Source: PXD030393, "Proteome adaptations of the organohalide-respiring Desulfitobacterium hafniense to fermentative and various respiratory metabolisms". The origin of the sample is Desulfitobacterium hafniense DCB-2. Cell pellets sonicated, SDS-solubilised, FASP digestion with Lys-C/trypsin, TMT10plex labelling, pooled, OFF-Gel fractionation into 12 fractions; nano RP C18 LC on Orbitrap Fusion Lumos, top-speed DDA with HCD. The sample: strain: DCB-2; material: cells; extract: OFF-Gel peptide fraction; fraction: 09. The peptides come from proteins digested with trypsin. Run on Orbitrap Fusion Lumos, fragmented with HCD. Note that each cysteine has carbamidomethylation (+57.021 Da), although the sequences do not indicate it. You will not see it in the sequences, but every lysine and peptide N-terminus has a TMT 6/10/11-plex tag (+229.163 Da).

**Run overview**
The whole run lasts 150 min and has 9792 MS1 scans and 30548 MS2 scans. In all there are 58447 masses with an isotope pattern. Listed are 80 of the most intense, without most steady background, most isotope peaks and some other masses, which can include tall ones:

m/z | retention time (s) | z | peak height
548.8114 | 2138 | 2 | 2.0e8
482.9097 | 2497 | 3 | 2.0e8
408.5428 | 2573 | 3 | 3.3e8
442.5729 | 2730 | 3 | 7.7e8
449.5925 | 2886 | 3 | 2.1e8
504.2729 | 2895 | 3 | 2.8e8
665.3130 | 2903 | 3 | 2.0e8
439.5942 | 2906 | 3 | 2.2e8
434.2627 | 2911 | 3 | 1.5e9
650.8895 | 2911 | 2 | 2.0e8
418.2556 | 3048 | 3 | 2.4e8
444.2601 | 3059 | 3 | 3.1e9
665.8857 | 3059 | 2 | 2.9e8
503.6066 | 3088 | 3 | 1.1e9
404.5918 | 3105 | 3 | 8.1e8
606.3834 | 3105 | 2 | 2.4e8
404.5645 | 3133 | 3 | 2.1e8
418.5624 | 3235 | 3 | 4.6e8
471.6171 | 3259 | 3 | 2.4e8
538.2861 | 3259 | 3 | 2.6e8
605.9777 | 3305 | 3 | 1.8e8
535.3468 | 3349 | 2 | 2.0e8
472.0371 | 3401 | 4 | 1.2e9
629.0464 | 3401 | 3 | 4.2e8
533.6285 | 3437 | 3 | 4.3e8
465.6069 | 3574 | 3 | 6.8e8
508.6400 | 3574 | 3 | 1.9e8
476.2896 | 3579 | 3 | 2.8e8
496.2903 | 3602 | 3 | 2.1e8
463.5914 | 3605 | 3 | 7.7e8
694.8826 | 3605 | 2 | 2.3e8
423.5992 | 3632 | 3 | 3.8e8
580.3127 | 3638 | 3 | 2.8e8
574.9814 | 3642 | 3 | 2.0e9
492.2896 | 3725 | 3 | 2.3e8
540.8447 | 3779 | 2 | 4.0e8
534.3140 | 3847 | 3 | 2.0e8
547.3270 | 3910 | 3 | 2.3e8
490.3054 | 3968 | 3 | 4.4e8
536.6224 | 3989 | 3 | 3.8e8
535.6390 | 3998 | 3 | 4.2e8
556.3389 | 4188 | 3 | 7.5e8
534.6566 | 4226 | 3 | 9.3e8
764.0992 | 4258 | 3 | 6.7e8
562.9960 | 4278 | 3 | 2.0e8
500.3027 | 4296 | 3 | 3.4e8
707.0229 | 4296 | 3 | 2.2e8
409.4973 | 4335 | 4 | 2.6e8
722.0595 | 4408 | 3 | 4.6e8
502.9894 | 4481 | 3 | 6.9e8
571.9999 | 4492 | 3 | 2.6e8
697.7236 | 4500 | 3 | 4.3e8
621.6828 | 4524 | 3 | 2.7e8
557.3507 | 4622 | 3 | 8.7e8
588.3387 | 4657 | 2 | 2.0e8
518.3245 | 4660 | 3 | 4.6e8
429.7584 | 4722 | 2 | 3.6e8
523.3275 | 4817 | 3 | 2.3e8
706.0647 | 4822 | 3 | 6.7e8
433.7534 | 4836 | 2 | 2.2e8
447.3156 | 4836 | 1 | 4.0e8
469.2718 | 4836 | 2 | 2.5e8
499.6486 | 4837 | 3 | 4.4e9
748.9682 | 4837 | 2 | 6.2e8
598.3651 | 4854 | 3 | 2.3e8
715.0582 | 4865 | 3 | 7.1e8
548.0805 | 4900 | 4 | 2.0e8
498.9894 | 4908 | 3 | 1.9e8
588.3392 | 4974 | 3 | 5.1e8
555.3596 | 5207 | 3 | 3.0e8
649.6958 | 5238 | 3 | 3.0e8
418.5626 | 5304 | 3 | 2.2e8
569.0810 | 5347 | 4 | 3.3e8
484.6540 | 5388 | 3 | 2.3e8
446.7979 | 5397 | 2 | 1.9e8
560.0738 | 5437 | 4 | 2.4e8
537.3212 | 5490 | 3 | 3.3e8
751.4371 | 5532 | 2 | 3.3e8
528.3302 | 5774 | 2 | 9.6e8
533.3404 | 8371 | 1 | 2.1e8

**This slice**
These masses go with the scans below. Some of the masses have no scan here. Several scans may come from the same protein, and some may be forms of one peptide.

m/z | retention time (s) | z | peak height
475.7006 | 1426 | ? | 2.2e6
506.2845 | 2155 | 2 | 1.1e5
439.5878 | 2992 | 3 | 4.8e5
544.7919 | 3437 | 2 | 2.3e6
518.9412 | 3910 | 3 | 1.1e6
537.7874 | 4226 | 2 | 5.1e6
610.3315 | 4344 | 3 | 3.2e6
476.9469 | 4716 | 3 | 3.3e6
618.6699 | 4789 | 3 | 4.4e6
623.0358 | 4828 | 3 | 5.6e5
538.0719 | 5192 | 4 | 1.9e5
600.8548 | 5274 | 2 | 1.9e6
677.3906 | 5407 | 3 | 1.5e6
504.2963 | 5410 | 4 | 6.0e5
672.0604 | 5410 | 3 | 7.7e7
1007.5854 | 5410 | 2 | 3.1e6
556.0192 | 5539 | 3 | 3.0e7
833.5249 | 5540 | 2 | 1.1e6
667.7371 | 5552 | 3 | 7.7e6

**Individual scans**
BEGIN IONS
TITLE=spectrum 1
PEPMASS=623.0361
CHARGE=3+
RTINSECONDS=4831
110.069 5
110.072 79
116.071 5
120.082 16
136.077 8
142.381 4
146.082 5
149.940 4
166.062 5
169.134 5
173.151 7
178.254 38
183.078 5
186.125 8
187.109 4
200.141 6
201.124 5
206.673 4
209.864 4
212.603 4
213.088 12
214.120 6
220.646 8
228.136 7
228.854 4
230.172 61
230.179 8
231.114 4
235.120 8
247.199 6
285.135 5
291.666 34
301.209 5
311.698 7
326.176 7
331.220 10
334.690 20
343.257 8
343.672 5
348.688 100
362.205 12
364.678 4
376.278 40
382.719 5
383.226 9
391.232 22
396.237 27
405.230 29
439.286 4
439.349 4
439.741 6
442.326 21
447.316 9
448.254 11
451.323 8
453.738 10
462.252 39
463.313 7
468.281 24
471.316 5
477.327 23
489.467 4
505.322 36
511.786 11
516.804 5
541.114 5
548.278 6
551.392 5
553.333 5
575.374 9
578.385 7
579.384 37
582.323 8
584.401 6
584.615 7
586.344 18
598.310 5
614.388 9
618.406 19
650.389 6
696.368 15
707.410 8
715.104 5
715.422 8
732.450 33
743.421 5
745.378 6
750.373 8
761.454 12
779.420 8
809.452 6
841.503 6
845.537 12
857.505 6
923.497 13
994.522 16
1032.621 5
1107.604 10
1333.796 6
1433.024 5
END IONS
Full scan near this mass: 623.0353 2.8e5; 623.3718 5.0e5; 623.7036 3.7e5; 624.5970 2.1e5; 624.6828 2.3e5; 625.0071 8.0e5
Proposed peptides:
* THNNINVLNLEK 0.99
Source protein: Glyoxalase/bleomycin resistance protein/dioxygenase (Dhaf_4885, B8G0E3)
Identified fragments: 110.072 imm(H), 186.125 int(NV-CO), 200.141 int(NI-CO), 214.120 int(NV), 228.136 int(NI), 230.172 intact tag, 291.666 b3++, 331.220 b1+, 348.688 b4++, 376.278 y1+, 405.230 b5++, 453.738 b6-NH3++, 462.252 b6++, 468.281 b2+, 505.322 y2+, 511.786 b7++, 582.323 b3+, 618.406 y3+, 696.368 b4+, 715.422 y4-NH3+, 732.450 y4+, 809.452 b5+, 845.537 y5+, 923.497 b6+

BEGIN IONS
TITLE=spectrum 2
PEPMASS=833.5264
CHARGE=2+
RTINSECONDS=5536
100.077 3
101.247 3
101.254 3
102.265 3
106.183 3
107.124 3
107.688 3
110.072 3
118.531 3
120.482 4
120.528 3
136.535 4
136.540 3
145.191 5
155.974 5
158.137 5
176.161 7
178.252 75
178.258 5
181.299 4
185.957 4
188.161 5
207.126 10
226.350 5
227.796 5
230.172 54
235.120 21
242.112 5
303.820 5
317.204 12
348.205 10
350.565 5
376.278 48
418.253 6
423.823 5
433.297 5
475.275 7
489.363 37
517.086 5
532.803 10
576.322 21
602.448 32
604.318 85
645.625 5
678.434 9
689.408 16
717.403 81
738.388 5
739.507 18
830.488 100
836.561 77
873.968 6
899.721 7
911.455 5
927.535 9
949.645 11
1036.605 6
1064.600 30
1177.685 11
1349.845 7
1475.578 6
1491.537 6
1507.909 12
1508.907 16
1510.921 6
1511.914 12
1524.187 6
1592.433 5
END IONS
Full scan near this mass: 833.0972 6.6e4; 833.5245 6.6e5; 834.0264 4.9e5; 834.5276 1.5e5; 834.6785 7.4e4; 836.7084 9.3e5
Proposed peptides:
* STGEILPHLLK 0.99
Source protein: Glyceraldehyde-3-phosphate dehydrogenase (Dhaf_2781, B8FX86)
Identified fragments: 110.072 imm(H), 207.126 int(PH-CO), 230.172 intact tag, 235.120 int(PH), 317.204 b1+, 348.205 int(LPH), 376.278 y1+, 418.253 b2+, 475.275 b3+, 489.363 y2+, 532.803 b8++, 576.322 a4+, 602.448 y3+, 604.318 b4+, 689.408 a5+, 717.403 b5+, 739.507 y4+, 830.488 b6+, 836.561 y5+, 927.535 b7+, 949.645 y6+, 1036.605 a8+, 1064.600 b8+, 1177.685 b9+, 1349.845 y10+

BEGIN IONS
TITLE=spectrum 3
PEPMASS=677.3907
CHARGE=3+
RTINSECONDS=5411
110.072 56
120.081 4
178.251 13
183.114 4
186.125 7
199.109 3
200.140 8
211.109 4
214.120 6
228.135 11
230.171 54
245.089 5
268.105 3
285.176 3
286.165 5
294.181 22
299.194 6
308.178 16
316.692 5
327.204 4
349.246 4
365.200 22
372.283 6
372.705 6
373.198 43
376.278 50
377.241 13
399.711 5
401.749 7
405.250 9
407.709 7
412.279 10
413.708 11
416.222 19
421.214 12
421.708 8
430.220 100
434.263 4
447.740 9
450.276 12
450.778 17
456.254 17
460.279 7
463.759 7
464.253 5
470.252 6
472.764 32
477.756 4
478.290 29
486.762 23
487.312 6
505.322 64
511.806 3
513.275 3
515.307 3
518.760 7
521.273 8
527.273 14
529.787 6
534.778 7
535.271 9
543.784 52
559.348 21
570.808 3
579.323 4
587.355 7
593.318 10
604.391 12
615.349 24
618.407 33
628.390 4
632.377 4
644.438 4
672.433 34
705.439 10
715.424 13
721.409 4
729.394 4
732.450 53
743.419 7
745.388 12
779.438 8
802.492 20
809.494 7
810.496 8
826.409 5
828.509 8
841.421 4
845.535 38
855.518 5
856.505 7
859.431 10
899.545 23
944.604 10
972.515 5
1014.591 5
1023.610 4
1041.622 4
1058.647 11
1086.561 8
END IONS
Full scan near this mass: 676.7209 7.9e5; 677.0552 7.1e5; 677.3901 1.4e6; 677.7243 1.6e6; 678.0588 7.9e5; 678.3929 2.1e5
Proposed peptides: no peptide assigned

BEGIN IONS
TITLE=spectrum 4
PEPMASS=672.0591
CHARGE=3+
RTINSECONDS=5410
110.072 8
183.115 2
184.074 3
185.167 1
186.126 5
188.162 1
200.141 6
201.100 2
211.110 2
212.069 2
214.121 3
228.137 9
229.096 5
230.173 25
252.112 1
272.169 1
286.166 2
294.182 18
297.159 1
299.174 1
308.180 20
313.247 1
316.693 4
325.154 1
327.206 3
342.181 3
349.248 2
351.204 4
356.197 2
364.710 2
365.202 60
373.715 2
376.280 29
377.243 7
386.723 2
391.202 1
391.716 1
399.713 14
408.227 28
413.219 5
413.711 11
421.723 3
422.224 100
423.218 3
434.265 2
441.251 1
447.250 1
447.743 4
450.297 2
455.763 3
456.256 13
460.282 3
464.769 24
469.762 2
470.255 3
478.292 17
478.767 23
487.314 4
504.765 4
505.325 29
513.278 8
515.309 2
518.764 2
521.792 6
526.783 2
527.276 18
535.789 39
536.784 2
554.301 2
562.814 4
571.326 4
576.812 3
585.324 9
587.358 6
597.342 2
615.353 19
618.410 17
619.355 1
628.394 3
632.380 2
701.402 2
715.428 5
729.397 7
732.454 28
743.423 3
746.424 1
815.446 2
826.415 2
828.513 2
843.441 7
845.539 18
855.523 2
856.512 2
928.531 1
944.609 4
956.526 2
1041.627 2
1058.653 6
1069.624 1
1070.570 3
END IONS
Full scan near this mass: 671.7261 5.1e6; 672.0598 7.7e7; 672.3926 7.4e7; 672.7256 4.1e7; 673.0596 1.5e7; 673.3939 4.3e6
Relative to scan 1, this peptide measures about 147.07 Da heavier. The peaks in common include scan 1's y1+, y2+, y3+, y4+ and y5+. Shifted by that mass, divided by the ion's charge: that scan's b1+ to 478.292 (b2+ here), b2+ to 615.353 (b3+ here), b3+ to 729.397 (b4+ here), b3++ to 365.202 (b4++ here), b4+ to 843.441 (b5+ here).
Proposed peptides:
* FTHNNINVLNLEK 0.99
Source protein: Glyoxalase/bleomycin resistance protein/dioxygenase (Dhaf_4885, B8G0E3)
Identified fragments: 110.072 imm(H), 186.126 int(NV-CO), 200.141 int(NI-CO), 201.100 int(NN-CO), 214.121 int(NV), 228.137 int(NI), 229.096 int(NN), 230.173 intact tag, 252.112 int(HN), 299.174 b3-H2O++, 308.180 b3++, 327.206 int(INV), 342.181 int(NNI), 349.248 a1+, 356.197 b4-H2O++, 365.202 b4++, 376.280 y1+, 377.243 b1+, 413.219 b5-H2O++, 413.711 b5-NH3++, 422.224 b5++, 441.251 int(NINV), 450.297 a2+, 460.282 b2-H2O+, 469.762 b6-H2O++, 470.255 b6-NH3++, 478.292 b2+, 478.767 b6++, 487.314 y2-H2O+, 505.325 y2+, 526.783 b7-H2O++, 527.276 b7-NH3++, 535.789 b7++, 576.812 b8-NH3++, 585.324 b8++, 587.358 a3+, 597.342 b3-H2O+, 615.353 b3+, 618.410 y3+, 701.402 a4+, 715.428 y4-NH3+, 729.397 b4+, 732.454 y4+, 746.424 b11-H2O++, 815.446 a5+, 826.415 b5-NH3+, 828.513 y5-NH3+, 843.441 b5+, 845.539 y5+, 928.531 a6+, 944.609 y6+, 956.526 b6+, 1041.627 y7-NH3+, 1058.653 y7+, 1070.570 b7+

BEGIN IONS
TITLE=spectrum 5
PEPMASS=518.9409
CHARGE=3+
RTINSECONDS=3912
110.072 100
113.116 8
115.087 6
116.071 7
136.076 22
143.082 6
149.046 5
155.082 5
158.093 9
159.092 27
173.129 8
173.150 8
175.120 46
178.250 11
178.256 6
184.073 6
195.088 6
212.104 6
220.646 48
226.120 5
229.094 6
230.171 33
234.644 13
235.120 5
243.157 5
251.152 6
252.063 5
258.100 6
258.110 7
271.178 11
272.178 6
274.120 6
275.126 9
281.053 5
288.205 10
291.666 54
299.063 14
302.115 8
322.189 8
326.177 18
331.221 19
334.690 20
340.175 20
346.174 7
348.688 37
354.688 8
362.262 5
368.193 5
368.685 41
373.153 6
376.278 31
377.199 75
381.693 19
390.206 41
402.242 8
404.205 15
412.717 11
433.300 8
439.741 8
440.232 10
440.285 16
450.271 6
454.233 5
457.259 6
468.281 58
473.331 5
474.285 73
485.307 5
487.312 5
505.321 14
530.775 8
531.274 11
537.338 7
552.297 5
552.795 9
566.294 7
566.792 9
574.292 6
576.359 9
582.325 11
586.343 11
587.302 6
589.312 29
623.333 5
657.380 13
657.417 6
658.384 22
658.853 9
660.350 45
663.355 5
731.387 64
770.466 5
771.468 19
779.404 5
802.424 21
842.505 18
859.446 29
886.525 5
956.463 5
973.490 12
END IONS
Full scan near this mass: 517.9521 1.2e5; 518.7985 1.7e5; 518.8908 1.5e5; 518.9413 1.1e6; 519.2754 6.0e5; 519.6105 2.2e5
Proposed peptides:
* THNNGAAADWLR 0.99
Source protein: Urocanate reductase (Dhaf_3960, B8FSI5)
Identified fragments: 110.072 imm(H), 115.087 int(AA-CO), 143.082 int(AA), 158.093 y1-NH3+, 159.092 imm(W), 175.120 y1+, 229.094 int(NN), 230.171 intact tag, 234.644 b2++, 258.110 int(AAD), 271.178 y2-NH3+, 274.120 int(DW-CO), 288.205 y2+, 291.666 b3++, 302.115 int(DW), 331.221 b1+, 340.175 b4-NH3++, 348.688 b4++, 368.193 b5-H2O++, 368.685 b5-NH3++, 373.153 int(ADW), 377.199 b5++, 404.205 b6-NH3++, 412.717 b6++, 440.285 a2+, 450.271 b2-H2O+, 457.259 y3-NH3+, 468.281 b2+, 474.285 y3+, 582.325 b3+, 589.312 y4+, 660.350 y5+, 731.387 y6+, 802.424 y7+, 859.446 y8+, 956.463 y9-NH3+, 973.490 y9+

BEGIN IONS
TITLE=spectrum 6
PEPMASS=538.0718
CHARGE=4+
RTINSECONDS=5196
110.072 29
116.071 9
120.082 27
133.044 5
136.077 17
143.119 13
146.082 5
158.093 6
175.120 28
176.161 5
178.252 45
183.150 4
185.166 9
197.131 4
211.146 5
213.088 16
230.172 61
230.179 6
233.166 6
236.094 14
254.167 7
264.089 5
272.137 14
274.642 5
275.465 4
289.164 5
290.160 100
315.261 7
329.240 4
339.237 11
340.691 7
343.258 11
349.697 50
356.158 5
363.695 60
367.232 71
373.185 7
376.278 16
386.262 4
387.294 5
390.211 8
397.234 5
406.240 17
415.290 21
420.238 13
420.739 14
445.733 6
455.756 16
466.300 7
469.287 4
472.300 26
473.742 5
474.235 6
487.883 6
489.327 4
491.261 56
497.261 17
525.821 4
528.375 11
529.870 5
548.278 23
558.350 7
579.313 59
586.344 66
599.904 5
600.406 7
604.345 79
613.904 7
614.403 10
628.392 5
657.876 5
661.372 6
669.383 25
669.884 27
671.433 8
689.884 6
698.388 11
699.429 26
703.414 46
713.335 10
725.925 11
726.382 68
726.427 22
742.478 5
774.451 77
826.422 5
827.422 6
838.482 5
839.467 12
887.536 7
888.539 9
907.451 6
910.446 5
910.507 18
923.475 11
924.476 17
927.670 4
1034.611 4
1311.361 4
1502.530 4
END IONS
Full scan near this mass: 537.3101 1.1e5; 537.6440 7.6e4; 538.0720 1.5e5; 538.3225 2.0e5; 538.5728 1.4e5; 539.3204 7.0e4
Proposed peptides:
* IENILGKPLTDNHAR 0.99
Source protein: Transcriptional regulator, CdaR (Dhaf_2331, B8FTC8)
Identified fragments: 110.072 imm(H), 158.093 y1-NH3+, 175.120 y1+, 230.172 intact tag, 315.261 a1+, 343.258 b1+, 472.300 b2+, 497.261 y4+, 558.350 a3+, 586.344 b3+, 613.904 b7++, 614.403 b7++ M+1, 669.383 y10++, 669.884 y10++ M+1, 671.433 a4+, 699.429 b4+, 713.335 y6+, 725.925 y11++, 826.422 y7+, 923.475 y8+
Looks chimeric with: HPDFIAVITTNR, charge 3, m/z 538.31; its peaks: 289.164 y2+, 390.211 y3+, 491.261 y4+, 579.313 b3+, 604.345 y5+, 703.414 y6+, 726.382 b4+, 774.451 y7+, 839.467 b5+, 887.536 y8+, 910.507 b6+, 1034.611 y9+

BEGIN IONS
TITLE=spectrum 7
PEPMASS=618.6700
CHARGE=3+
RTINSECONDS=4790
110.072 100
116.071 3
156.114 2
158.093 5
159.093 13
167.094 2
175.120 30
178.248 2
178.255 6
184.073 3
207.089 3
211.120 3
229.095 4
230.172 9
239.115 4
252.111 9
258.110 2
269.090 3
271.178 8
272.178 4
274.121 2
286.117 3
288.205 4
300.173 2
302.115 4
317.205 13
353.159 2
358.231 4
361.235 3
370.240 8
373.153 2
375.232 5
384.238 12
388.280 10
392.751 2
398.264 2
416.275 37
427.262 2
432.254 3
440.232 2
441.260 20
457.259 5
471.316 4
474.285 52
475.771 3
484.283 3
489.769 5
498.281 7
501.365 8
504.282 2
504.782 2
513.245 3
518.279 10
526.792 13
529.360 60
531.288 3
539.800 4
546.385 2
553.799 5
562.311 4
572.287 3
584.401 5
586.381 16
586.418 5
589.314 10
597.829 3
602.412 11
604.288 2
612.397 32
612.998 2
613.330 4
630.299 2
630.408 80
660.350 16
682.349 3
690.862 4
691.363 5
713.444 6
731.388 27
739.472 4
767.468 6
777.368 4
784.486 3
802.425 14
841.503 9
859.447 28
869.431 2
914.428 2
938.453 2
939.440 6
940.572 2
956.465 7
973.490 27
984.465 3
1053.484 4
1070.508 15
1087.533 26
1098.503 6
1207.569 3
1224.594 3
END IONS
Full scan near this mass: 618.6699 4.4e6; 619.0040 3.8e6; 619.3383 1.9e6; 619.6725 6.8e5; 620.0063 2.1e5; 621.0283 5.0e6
Compared with scan 5, this peptide measures about 299.19 Da heavier. Recurring here: scan 5's y2+, y3+, y4+, y5+, y6+, y7+, y8+ and y9+. Moved by the same mass, divided by the ion's charge: scan 5's b1+ to 630.408 (b4+ here), b2+ to 767.468 (b5+ here), b2++ to 384.238 (b5++ here), b3++ to 441.260 (b6++ here), b4++ to 498.281 (b7++ here).
Proposed peptides:
* SVLTHNNGAAADWLR 0.99
Source protein: Urocanate reductase (Dhaf_3960, B8FSI5)
Identified fragments: 110.072 imm(H), 158.093 y1-NH3+, 159.093 imm(W), 175.120 y1+, 211.120 int(TH-CO), 229.095 int(NN), 230.172 intact tag, 239.115 int(TH), 252.111 int(HN), 258.110 int(AAD), 271.178 y2-NH3+, 272.178 int(WL-CO), 274.121 int(DW-CO), 286.117 int(NNG), 288.205 y2+, 300.173 int(WL), 302.115 int(DW), 317.205 b1+, 353.159 int(THN), 373.153 int(ADW), 375.232 b5-H2O++, 384.238 b5++, 388.280 a2+, 398.264 b2-H2O+, 416.275 b2+, 432.254 b6-H2O++, 441.260 b6++, 457.259 y3-NH3+, 474.285 y3+, 489.769 b7-NH3++, 498.281 b7++, 501.365 a3+, 518.279 b8-NH3++, 526.792 b8++, 529.360 b3+, 553.799 b9-NH3++, 562.311 b9++, 572.287 y4-NH3+, 589.314 y4+, 597.829 b10++, 602.412 a4+, 604.288 y11-NH3++, 612.397 b4-H2O+, 612.998 precursor-NH3+++, 613.330 precursor-NH3+++ M+1, 630.408 b4+, 660.350 y5+, 682.349 b12-NH3++, 690.862 b12++, 691.363 b12++ M+1, 731.388 y6+, 739.472 a5+, 767.468 b5+, 802.425 y7+, 859.447 y8+, 956.465 y9-NH3+, 973.490 y9+, 1070.508 y10-NH3+, 1087.533 y10+, 1207.569 y11-NH3+, 1224.594 y11+

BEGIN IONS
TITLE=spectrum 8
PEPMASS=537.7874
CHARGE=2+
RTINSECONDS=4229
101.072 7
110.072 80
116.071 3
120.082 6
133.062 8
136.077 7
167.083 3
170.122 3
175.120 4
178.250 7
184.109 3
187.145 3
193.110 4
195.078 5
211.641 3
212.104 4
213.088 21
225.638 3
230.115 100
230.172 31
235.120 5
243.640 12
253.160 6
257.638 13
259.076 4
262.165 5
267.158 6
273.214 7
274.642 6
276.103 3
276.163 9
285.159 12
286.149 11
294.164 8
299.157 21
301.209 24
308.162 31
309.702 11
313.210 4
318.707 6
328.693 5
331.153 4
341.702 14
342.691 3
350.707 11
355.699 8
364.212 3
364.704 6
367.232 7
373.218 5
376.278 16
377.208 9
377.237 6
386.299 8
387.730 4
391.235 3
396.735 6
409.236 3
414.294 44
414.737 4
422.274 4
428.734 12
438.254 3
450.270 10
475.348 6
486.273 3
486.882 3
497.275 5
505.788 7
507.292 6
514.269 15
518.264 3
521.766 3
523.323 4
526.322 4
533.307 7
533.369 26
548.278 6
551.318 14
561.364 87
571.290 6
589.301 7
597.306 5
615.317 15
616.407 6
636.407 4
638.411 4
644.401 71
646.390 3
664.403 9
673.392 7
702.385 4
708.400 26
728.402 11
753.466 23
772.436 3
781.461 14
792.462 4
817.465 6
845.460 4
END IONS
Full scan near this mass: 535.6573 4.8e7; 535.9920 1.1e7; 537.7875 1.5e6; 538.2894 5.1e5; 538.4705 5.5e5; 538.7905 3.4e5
Proposed peptides:
* ALFM(+15.99)HPN 0.98
Source protein: Transcriptional regulator, CdaR (Dhaf_2331, B8FTC8)
Identified fragments: 110.072 imm(H), 120.082 imm(F), 133.062 y1+, 212.104 y2-H2O+, 213.088 y2-NH3+, 230.115 y2+, 230.172 intact tag, 273.214 a1+, 301.209 b1+, 386.299 a2+, 414.294 b2+, 505.788 precursor-CH4SO++, 533.369 a3+, 561.364 b3+, 644.401 b4-CH4SO+, 708.400 b4+, 781.461 b5-CH4SO+, 817.465 a5+, 845.460 b5+

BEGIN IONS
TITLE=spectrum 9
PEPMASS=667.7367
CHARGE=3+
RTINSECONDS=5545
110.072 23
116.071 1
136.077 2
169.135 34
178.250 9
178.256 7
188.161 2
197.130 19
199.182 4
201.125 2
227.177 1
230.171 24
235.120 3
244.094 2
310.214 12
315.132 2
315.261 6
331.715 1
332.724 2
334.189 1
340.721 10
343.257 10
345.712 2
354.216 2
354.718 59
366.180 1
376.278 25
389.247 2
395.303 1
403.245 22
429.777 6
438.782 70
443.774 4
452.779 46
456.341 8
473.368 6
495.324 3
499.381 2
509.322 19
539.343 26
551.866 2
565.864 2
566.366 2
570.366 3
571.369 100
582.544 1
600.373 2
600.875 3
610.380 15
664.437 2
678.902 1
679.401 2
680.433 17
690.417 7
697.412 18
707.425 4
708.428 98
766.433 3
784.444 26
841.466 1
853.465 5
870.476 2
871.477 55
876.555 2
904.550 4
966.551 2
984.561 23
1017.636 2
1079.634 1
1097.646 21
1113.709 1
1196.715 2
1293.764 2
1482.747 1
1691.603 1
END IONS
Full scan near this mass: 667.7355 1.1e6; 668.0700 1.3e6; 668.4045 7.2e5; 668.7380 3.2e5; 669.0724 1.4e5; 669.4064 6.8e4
Proposed peptides:
* ILDHPVLISSSAYK 0.99
Source protein: Transcriptional regulator, CdaR (Dhaf_2331, B8FTC8)
Identified fragments: 110.072 imm(H), 136.077 imm(Y), 169.135 int(PV-CO), 197.130 int(PV), 199.182 int(LI-CO), 201.125 int(IS), 227.177 int(LI), 230.171 intact tag, 235.120 int(HP), 310.214 int(PVL), 315.261 a1+, 334.189 int(HPV), 343.257 b1+, 345.712 b4-H2O++, 354.718 b4++, 366.180 int(LDH), 376.278 y1+, 403.245 b5++, 443.774 b6-H2O++, 452.779 b6++, 456.341 b2+, 509.322 b7++, 539.343 y2+, 565.864 b8++, 566.366 b8++ M+1, 571.369 b3+, 600.373 b9-H2O++, 600.875 b9-H2O++ M+1, 610.380 y3+, 679.401 y4-H2O+, 680.433 a4+, 690.417 b4-H2O+, 697.412 y4+, 708.428 b4+, 766.433 y5-H2O+, 784.444 y5+, 853.465 y6-H2O+, 871.477 y6+, 876.555 a6+, 904.550 b6+, 966.551 y7-H2O+, 984.561 y7+, 1017.636 b7+, 1079.634 y8-H2O+, 1097.646 y8+, 1196.715 y9+, 1293.764 y10+

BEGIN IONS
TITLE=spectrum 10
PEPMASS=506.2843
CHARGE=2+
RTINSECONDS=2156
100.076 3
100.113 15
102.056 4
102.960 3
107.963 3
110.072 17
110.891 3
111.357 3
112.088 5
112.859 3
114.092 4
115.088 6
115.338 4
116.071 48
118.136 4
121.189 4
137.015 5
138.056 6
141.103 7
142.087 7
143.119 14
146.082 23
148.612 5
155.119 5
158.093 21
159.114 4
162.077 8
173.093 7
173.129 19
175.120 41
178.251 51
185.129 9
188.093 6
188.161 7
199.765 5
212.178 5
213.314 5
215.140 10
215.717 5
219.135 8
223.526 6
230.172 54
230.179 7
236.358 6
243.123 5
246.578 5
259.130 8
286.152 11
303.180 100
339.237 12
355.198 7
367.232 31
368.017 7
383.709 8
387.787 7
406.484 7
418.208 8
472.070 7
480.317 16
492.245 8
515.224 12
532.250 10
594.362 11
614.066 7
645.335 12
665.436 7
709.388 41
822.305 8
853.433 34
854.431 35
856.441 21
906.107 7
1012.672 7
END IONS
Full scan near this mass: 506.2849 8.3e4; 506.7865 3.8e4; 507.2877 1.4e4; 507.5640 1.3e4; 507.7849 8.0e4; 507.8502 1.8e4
Proposed peptides:
* HLNN(+0.98)GAR 0.99
Source protein: Glyceraldehyde-3-phosphate dehydrogenase (Dhaf_2781, B8FX86)
Identified fragments: 110.072 imm(H), 112.088 imm(R-NH3), 158.093 y1-NH3+, 175.120 y1+, 230.172 intact tag, 286.152 y3-NH3+, 303.180 y3+, 339.237 a1+, 355.198 b4++, 367.232 b1+, 383.709 b5++, 418.208 y4+, 480.317 b2+, 515.224 y5-NH3+, 532.250 y5+, 594.362 b3+, 645.335 y6+, 709.388 b4+

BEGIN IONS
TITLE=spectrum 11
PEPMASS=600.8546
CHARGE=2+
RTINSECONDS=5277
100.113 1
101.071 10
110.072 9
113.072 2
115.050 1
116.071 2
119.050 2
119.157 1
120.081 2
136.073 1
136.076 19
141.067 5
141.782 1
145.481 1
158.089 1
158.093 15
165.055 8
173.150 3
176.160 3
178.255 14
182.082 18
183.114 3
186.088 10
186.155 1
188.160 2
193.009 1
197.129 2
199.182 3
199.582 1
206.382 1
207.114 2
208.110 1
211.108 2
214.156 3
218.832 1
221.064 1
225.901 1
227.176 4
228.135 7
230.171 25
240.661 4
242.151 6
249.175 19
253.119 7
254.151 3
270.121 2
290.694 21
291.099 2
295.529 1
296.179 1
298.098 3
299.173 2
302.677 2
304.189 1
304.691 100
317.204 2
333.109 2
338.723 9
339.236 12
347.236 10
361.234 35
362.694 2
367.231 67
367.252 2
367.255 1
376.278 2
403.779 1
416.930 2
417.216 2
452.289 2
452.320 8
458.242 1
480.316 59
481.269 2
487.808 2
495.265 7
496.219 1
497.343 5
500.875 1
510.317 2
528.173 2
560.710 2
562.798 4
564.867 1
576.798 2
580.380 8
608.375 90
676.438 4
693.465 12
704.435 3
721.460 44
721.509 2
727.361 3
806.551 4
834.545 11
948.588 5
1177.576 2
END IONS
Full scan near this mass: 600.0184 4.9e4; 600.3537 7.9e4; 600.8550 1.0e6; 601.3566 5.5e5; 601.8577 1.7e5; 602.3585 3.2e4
Proposed peptides:
* HIQLLNAY 0.99
Source protein: DNA replication and repair protein RecF (recF, B8FXW8)
Identified fragments: 101.071 imm(Q), 110.072 imm(H), 136.076 imm(Y), 158.093 int(NA-CO), 182.082 y1+, 186.088 int(NA), 199.182 int(LL-CO), 214.156 int(IQ-CO), 227.176 int(LL), 228.135 int(LN), 230.171 intact tag, 242.151 int(IQ), 253.119 y2+, 299.173 int(LNA), 339.236 a1+, 361.234 b4++, 367.231 b1+, 452.320 a2+, 480.316 b2+, 510.317 b7++, 580.380 a3+, 608.375 b3+, 693.465 a4+, 704.435 b4-NH3+, 721.460 b4+, 806.551 a5+, 834.545 b5+, 948.588 b6+

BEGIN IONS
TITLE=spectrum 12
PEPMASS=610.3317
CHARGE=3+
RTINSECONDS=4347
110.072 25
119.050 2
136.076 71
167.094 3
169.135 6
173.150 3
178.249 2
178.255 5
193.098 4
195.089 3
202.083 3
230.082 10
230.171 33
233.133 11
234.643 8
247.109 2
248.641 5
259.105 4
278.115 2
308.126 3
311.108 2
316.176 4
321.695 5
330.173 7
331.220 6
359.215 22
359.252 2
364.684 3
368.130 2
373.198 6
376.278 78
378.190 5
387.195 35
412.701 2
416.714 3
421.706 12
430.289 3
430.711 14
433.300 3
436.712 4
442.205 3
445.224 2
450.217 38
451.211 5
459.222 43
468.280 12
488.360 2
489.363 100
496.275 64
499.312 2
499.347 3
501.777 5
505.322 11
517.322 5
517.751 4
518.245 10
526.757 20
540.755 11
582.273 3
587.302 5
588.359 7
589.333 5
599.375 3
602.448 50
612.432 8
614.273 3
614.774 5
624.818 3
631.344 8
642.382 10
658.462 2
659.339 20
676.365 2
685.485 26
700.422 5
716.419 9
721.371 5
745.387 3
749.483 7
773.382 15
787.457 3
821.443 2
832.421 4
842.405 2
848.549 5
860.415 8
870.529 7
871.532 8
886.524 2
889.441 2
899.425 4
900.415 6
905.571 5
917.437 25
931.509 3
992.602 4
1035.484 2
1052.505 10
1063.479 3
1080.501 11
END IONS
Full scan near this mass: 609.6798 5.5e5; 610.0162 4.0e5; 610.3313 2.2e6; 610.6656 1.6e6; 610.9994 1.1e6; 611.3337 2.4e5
Proposed peptides:
* EHYNSGYM(+15.99)ILK 0.99
Source protein: CRISPR-associated endonuclease Cas1 (cas1, Q24TT9)
Identified fragments: 110.072 imm(H), 136.076 imm(Y), 202.083 int(NS), 230.171 intact tag, 248.641 b2++, 259.105 int(NSG), 278.115 int(YN), 308.126 int(SGY), 311.108 int(YM(+15.99)), 330.173 b3++, 331.220 a1+, 359.215 b1+, 359.252 y1-NH3+, 368.130 int(GYM(+15.99)), 376.278 y1+, 378.190 b4-H2O++, 387.195 b4++, 421.706 b5-H2O++, 430.711 b5++, 450.217 b6-H2O++, 459.222 b6++, 468.280 a2+, 489.363 y2+, 496.275 b2+, 540.755 b7++, 602.448 y3+, 614.273 b8++, 614.774 b8++ M+1, 631.344 a3+, 659.339 b3+, 685.485 y4-CH4SO+, 745.387 a4+, 749.483 y4+, 773.382 b4+, 832.421 a5+, 842.405 b5-H2O+, 848.549 y5-CH4SO+, 860.415 b5+, 889.441 a6+, 899.425 b6-H2O+, 900.415 b6-NH3+, 905.571 y6-CH4SO+, 917.437 b6+, 992.602 y7-CH4SO+, 1052.505 a7+, 1063.479 b7-NH3+, 1080.501 b7+

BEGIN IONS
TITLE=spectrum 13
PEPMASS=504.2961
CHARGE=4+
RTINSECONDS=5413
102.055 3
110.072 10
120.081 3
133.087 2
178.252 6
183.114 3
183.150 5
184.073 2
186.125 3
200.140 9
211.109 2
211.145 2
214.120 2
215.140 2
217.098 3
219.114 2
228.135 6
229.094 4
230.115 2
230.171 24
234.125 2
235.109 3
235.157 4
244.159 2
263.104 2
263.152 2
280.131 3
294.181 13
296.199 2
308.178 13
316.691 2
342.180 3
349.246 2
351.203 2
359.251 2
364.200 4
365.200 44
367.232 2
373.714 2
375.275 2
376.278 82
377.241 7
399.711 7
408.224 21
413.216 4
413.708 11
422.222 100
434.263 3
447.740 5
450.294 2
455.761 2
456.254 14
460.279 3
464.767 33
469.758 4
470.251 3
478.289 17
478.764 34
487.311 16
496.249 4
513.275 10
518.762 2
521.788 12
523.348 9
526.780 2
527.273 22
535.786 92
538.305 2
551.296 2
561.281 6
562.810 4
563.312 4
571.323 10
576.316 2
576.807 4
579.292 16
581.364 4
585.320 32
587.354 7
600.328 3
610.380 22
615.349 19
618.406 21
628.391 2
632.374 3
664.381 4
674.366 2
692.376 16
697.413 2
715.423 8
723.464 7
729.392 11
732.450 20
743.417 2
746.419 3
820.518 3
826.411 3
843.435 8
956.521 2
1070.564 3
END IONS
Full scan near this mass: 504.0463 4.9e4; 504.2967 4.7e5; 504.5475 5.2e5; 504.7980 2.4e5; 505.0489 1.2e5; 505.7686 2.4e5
The same neutral mass as scan 4, in a different charge state and at about the same time. Shared peaks include that scan's b6+, b6++, b7+, b7++, b8++, y1+, y3+ and y4+.
Proposed peptides:
* FTHNNINVLNLEK 0.99
Source protein: Glyoxalase/bleomycin resistance protein/dioxygenase (Dhaf_4885, B8G0E3)
Identified fragments: 102.055 imm(E), 110.072 imm(H), 120.081 imm(F), 186.125 int(NV-CO), 200.140 int(NI-CO), 214.120 int(NV), 228.135 int(NI), 229.094 int(NN), 230.171 intact tag, 244.159 y2-H2O++, 308.178 b3++, 342.180 int(NNI), 349.246 a1+, 359.251 y1-NH3+, 365.200 b4++, 376.278 y1+, 377.241 b1+, 413.216 b5-H2O++, 413.708 b5-NH3++, 422.222 b5++, 450.294 a2+, 460.279 b2-H2O+, 469.758 b6-H2O++, 470.251 b6-NH3++, 478.289 b2+, 478.764 b6++, 487.311 y2-H2O+, 526.780 b7-H2O++, 527.273 b7-NH3++, 535.786 b7++, 576.316 b8-H2O++, 576.807 b8-NH3++, 585.320 b8++, 587.354 a3+, 615.349 b3+, 618.406 y3+, 715.423 y4-NH3+, 729.392 b4+, 732.450 y4+, 746.419 b11-H2O++, 826.411 b5-NH3+, 843.435 b5+, 956.521 b6+, 1070.564 b7+

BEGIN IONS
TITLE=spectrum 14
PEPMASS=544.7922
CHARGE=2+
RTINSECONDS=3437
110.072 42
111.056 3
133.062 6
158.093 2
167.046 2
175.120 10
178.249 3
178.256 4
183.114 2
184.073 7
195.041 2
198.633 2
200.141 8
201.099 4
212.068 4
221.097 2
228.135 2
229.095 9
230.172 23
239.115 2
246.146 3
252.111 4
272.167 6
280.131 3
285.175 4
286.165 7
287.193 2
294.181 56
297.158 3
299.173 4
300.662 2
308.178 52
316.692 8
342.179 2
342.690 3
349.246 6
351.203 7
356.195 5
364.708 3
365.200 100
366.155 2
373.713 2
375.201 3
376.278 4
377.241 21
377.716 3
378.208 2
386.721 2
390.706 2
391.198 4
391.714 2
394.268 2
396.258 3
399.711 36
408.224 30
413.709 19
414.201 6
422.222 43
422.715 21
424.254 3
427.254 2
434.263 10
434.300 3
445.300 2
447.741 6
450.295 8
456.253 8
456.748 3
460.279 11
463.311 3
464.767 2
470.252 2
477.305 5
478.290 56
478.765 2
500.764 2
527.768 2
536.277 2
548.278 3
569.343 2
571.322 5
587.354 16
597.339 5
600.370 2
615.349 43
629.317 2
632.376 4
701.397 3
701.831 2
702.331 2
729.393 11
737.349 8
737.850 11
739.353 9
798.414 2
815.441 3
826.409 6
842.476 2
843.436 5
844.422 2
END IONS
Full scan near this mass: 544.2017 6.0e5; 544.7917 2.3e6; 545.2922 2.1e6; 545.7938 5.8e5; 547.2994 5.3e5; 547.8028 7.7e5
Relative to scan 13, the neutral mass is about 925.59 Da lighter. Recurring here: scan 13's b1+, b2+, b3+, b4+, b4++, b5+, b5++ and b6++.
Proposed peptides:
* FTHNNIN 0.95
Source protein: Glyoxalase/bleomycin resistance protein/dioxygenase (Dhaf_4885, B8G0E3)
Identified fragments: 110.072 imm(H), 133.062 y1+, 201.099 int(NN-CO), 228.135 y2-H2O+, 229.095 int(NN), 230.172 intact tag, 239.115 int(TH), 246.146 y2+, 252.111 int(HN), 342.179 y3-H2O+, 349.246 a1+, 356.195 b4-H2O++, 365.200 b4++, 366.155 int(HNN), 377.241 b1+, 413.709 b5-NH3++, 422.222 b5++, 450.295 a2+, 460.279 b2-H2O+, 470.252 b6-NH3++, 478.290 b2+, 478.765 b6++, 536.277 precursor-NH3++, 587.354 a3+, 597.339 b3-H2O+, 615.349 b3+, 701.397 a4+, 729.393 b4+, 815.441 a5+, 826.409 b5-NH3+, 843.436 b5+

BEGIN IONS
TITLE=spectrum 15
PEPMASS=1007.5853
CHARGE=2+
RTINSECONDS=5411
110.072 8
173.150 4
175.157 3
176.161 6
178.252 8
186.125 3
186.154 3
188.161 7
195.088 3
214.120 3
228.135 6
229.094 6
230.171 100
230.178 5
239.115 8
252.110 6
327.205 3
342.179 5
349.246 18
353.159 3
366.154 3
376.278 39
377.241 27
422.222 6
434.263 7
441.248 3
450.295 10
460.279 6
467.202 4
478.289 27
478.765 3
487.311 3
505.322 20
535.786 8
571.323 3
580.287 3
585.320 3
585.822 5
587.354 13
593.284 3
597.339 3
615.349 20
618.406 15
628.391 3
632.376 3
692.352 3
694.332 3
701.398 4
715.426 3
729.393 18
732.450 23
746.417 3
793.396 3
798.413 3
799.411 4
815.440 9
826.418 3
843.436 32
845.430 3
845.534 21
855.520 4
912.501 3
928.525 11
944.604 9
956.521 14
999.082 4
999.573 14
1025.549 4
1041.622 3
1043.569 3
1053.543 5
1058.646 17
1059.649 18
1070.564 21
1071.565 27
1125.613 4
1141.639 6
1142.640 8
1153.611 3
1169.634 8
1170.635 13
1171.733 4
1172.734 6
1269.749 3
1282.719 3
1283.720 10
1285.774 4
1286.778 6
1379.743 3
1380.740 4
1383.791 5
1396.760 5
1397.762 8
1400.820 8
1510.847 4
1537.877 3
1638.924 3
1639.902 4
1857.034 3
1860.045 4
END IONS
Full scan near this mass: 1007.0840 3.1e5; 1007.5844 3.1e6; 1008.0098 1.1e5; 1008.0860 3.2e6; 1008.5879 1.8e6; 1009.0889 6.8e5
The same neutral mass as scan 4, at another charge and at about the same time. The peaks in common include scan 4's b8++, y1+, y2+, y3+, y4+, y5+, y6+ and y7+.
Proposed peptides:
* FTHNNINVLNLEK 0.99
Source protein: Glyoxalase/bleomycin resistance protein/dioxygenase (Dhaf_4885, B8G0E3)
Identified fragments: 110.072 imm(H), 186.125 int(NV-CO), 214.120 int(NV), 228.135 int(NI), 229.094 int(NN), 230.171 intact tag, 239.115 int(TH), 252.110 int(HN), 327.205 int(INV), 342.179 int(NNI), 349.246 a1+, 353.159 int(THN), 366.154 int(HNN), 376.278 y1+, 377.241 b1+, 441.248 int(NINV), 450.295 a2+, 460.279 b2-H2O+, 467.202 int(THNN), 478.289 b2+, 478.765 b6++, 487.311 y2-H2O+, 505.322 y2+, 535.786 b7++, 585.320 b8++, 587.354 a3+, 597.339 b3-H2O+, 615.349 b3+, 618.406 y3+, 701.398 a4+, 715.426 y4-NH3+, 729.393 b4+, 732.450 y4+, 746.417 b11-H2O++, 815.440 a5+, 826.418 b5-NH3+, 843.436 b5+, 845.534 y5+, 928.525 a6+, 944.604 y6+, 956.521 b6+, 1041.622 y7-NH3+, 1053.543 b7-NH3+, 1058.646 y7+, 1059.649 y7+ M+1, 1070.564 b7+, 1071.565 b7+ M+1, 1141.639 a8+, 1169.634 b8+, 1171.733 y8+, 1282.719 b9+, 1285.774 y9+, 1286.778 y9+ M+1, 1379.743 b10-NH3+, 1380.740 b10-NH3+ M+1, 1396.760 b10+, 1397.762 b10+ M+1

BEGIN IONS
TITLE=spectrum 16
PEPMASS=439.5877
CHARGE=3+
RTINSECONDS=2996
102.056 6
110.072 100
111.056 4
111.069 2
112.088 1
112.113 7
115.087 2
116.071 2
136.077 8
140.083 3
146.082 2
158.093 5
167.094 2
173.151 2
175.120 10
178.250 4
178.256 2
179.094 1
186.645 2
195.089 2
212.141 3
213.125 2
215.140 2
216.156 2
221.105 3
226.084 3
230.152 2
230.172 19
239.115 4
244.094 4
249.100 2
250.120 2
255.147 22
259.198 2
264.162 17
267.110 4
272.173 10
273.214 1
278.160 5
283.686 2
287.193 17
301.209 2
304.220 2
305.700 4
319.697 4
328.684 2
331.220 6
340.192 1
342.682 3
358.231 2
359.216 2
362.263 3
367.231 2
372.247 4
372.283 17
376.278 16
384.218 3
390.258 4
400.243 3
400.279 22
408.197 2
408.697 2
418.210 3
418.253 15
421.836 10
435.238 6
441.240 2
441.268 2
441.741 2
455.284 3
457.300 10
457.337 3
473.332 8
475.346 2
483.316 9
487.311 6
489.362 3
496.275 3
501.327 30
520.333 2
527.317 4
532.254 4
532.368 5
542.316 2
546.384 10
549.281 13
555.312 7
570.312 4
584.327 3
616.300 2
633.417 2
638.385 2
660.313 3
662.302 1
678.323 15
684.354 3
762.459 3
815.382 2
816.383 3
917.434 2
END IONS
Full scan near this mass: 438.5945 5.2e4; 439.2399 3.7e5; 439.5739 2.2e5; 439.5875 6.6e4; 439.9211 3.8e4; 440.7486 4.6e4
Proposed peptides: no reliable match

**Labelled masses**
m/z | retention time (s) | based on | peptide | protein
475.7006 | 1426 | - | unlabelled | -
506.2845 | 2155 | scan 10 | HLNN(+0.98)GAR | Glyceraldehyde-3-phosphate dehydrogenase (B8FX86)
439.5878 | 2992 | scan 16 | unlabelled | -
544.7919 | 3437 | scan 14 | FTHNNIN | Glyoxalase/bleomycin resistance protein/dioxygenase (B8G0E3)
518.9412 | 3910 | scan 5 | THNNGAAADWLR | Urocanate reductase (B8FSI5)
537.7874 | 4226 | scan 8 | ALFM(+15.99)HPN | Transcriptional regulator, CdaR (B8FTC8)
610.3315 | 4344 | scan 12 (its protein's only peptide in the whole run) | EHYNSGYM(+15.99)ILK | cas1 (rests on one peptide)
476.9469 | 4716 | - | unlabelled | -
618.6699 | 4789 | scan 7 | SVLTHNNGAAADWLR | Urocanate reductase (B8FSI5)
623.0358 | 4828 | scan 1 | THNNINVLNLEK | Glyoxalase/bleomycin resistance protein/dioxygenase (B8G0E3)
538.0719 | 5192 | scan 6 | IENILGKPLTDNHAR | Transcriptional regulator, CdaR (B8FTC8)
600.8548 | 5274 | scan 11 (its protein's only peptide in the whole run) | HIQLLNAY | recF (rests on one peptide)
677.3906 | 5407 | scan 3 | unlabelled | -
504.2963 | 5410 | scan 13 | FTHNNINVLNLEK | Glyoxalase/bleomycin resistance protein/dioxygenase (B8G0E3)
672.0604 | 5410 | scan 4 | FTHNNINVLNLEK | Glyoxalase/bleomycin resistance protein/dioxygenase (B8G0E3)
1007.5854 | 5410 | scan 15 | FTHNNINVLNLEK | Glyoxalase/bleomycin resistance protein/dioxygenase (B8G0E3)
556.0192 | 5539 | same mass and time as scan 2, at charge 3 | STGEILPHLLK | Glyceraldehyde-3-phosphate dehydrogenase (B8FX86)
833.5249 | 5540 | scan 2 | STGEILPHLLK | Glyceraldehyde-3-phosphate dehydrogenase (B8FX86)
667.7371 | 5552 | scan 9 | ILDHPVLISSSAYK | Transcriptional regulator, CdaR (B8FTC8)

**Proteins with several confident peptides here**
- Scans 1, 4, 13, 14 and 15: 3 peptides of Glyoxalase/bleomycin resistance protein/dioxygenase (Dhaf_4885, B8G0E3). These scans cover residues 7-19 of its 126 residues.
- Scans 2 and 10: 2 peptides of Glyceraldehyde-3-phosphate dehydrogenase (Dhaf_2781, B8FX86). These scans cover residues 36-46 and 109-115 of its 334 residues.
- Scans 5 and 7: 2 peptides of Urocanate reductase (Dhaf_3960, B8FSI5). These scans cover residues 229-243 of its 577 residues.
- Scans 6, 8 and 9: 3 peptides of Transcriptional regulator, CdaR (Dhaf_2331, B8FTC8). These scans cover residues 30-43, 357-363 and 372-386 of its 406 residues.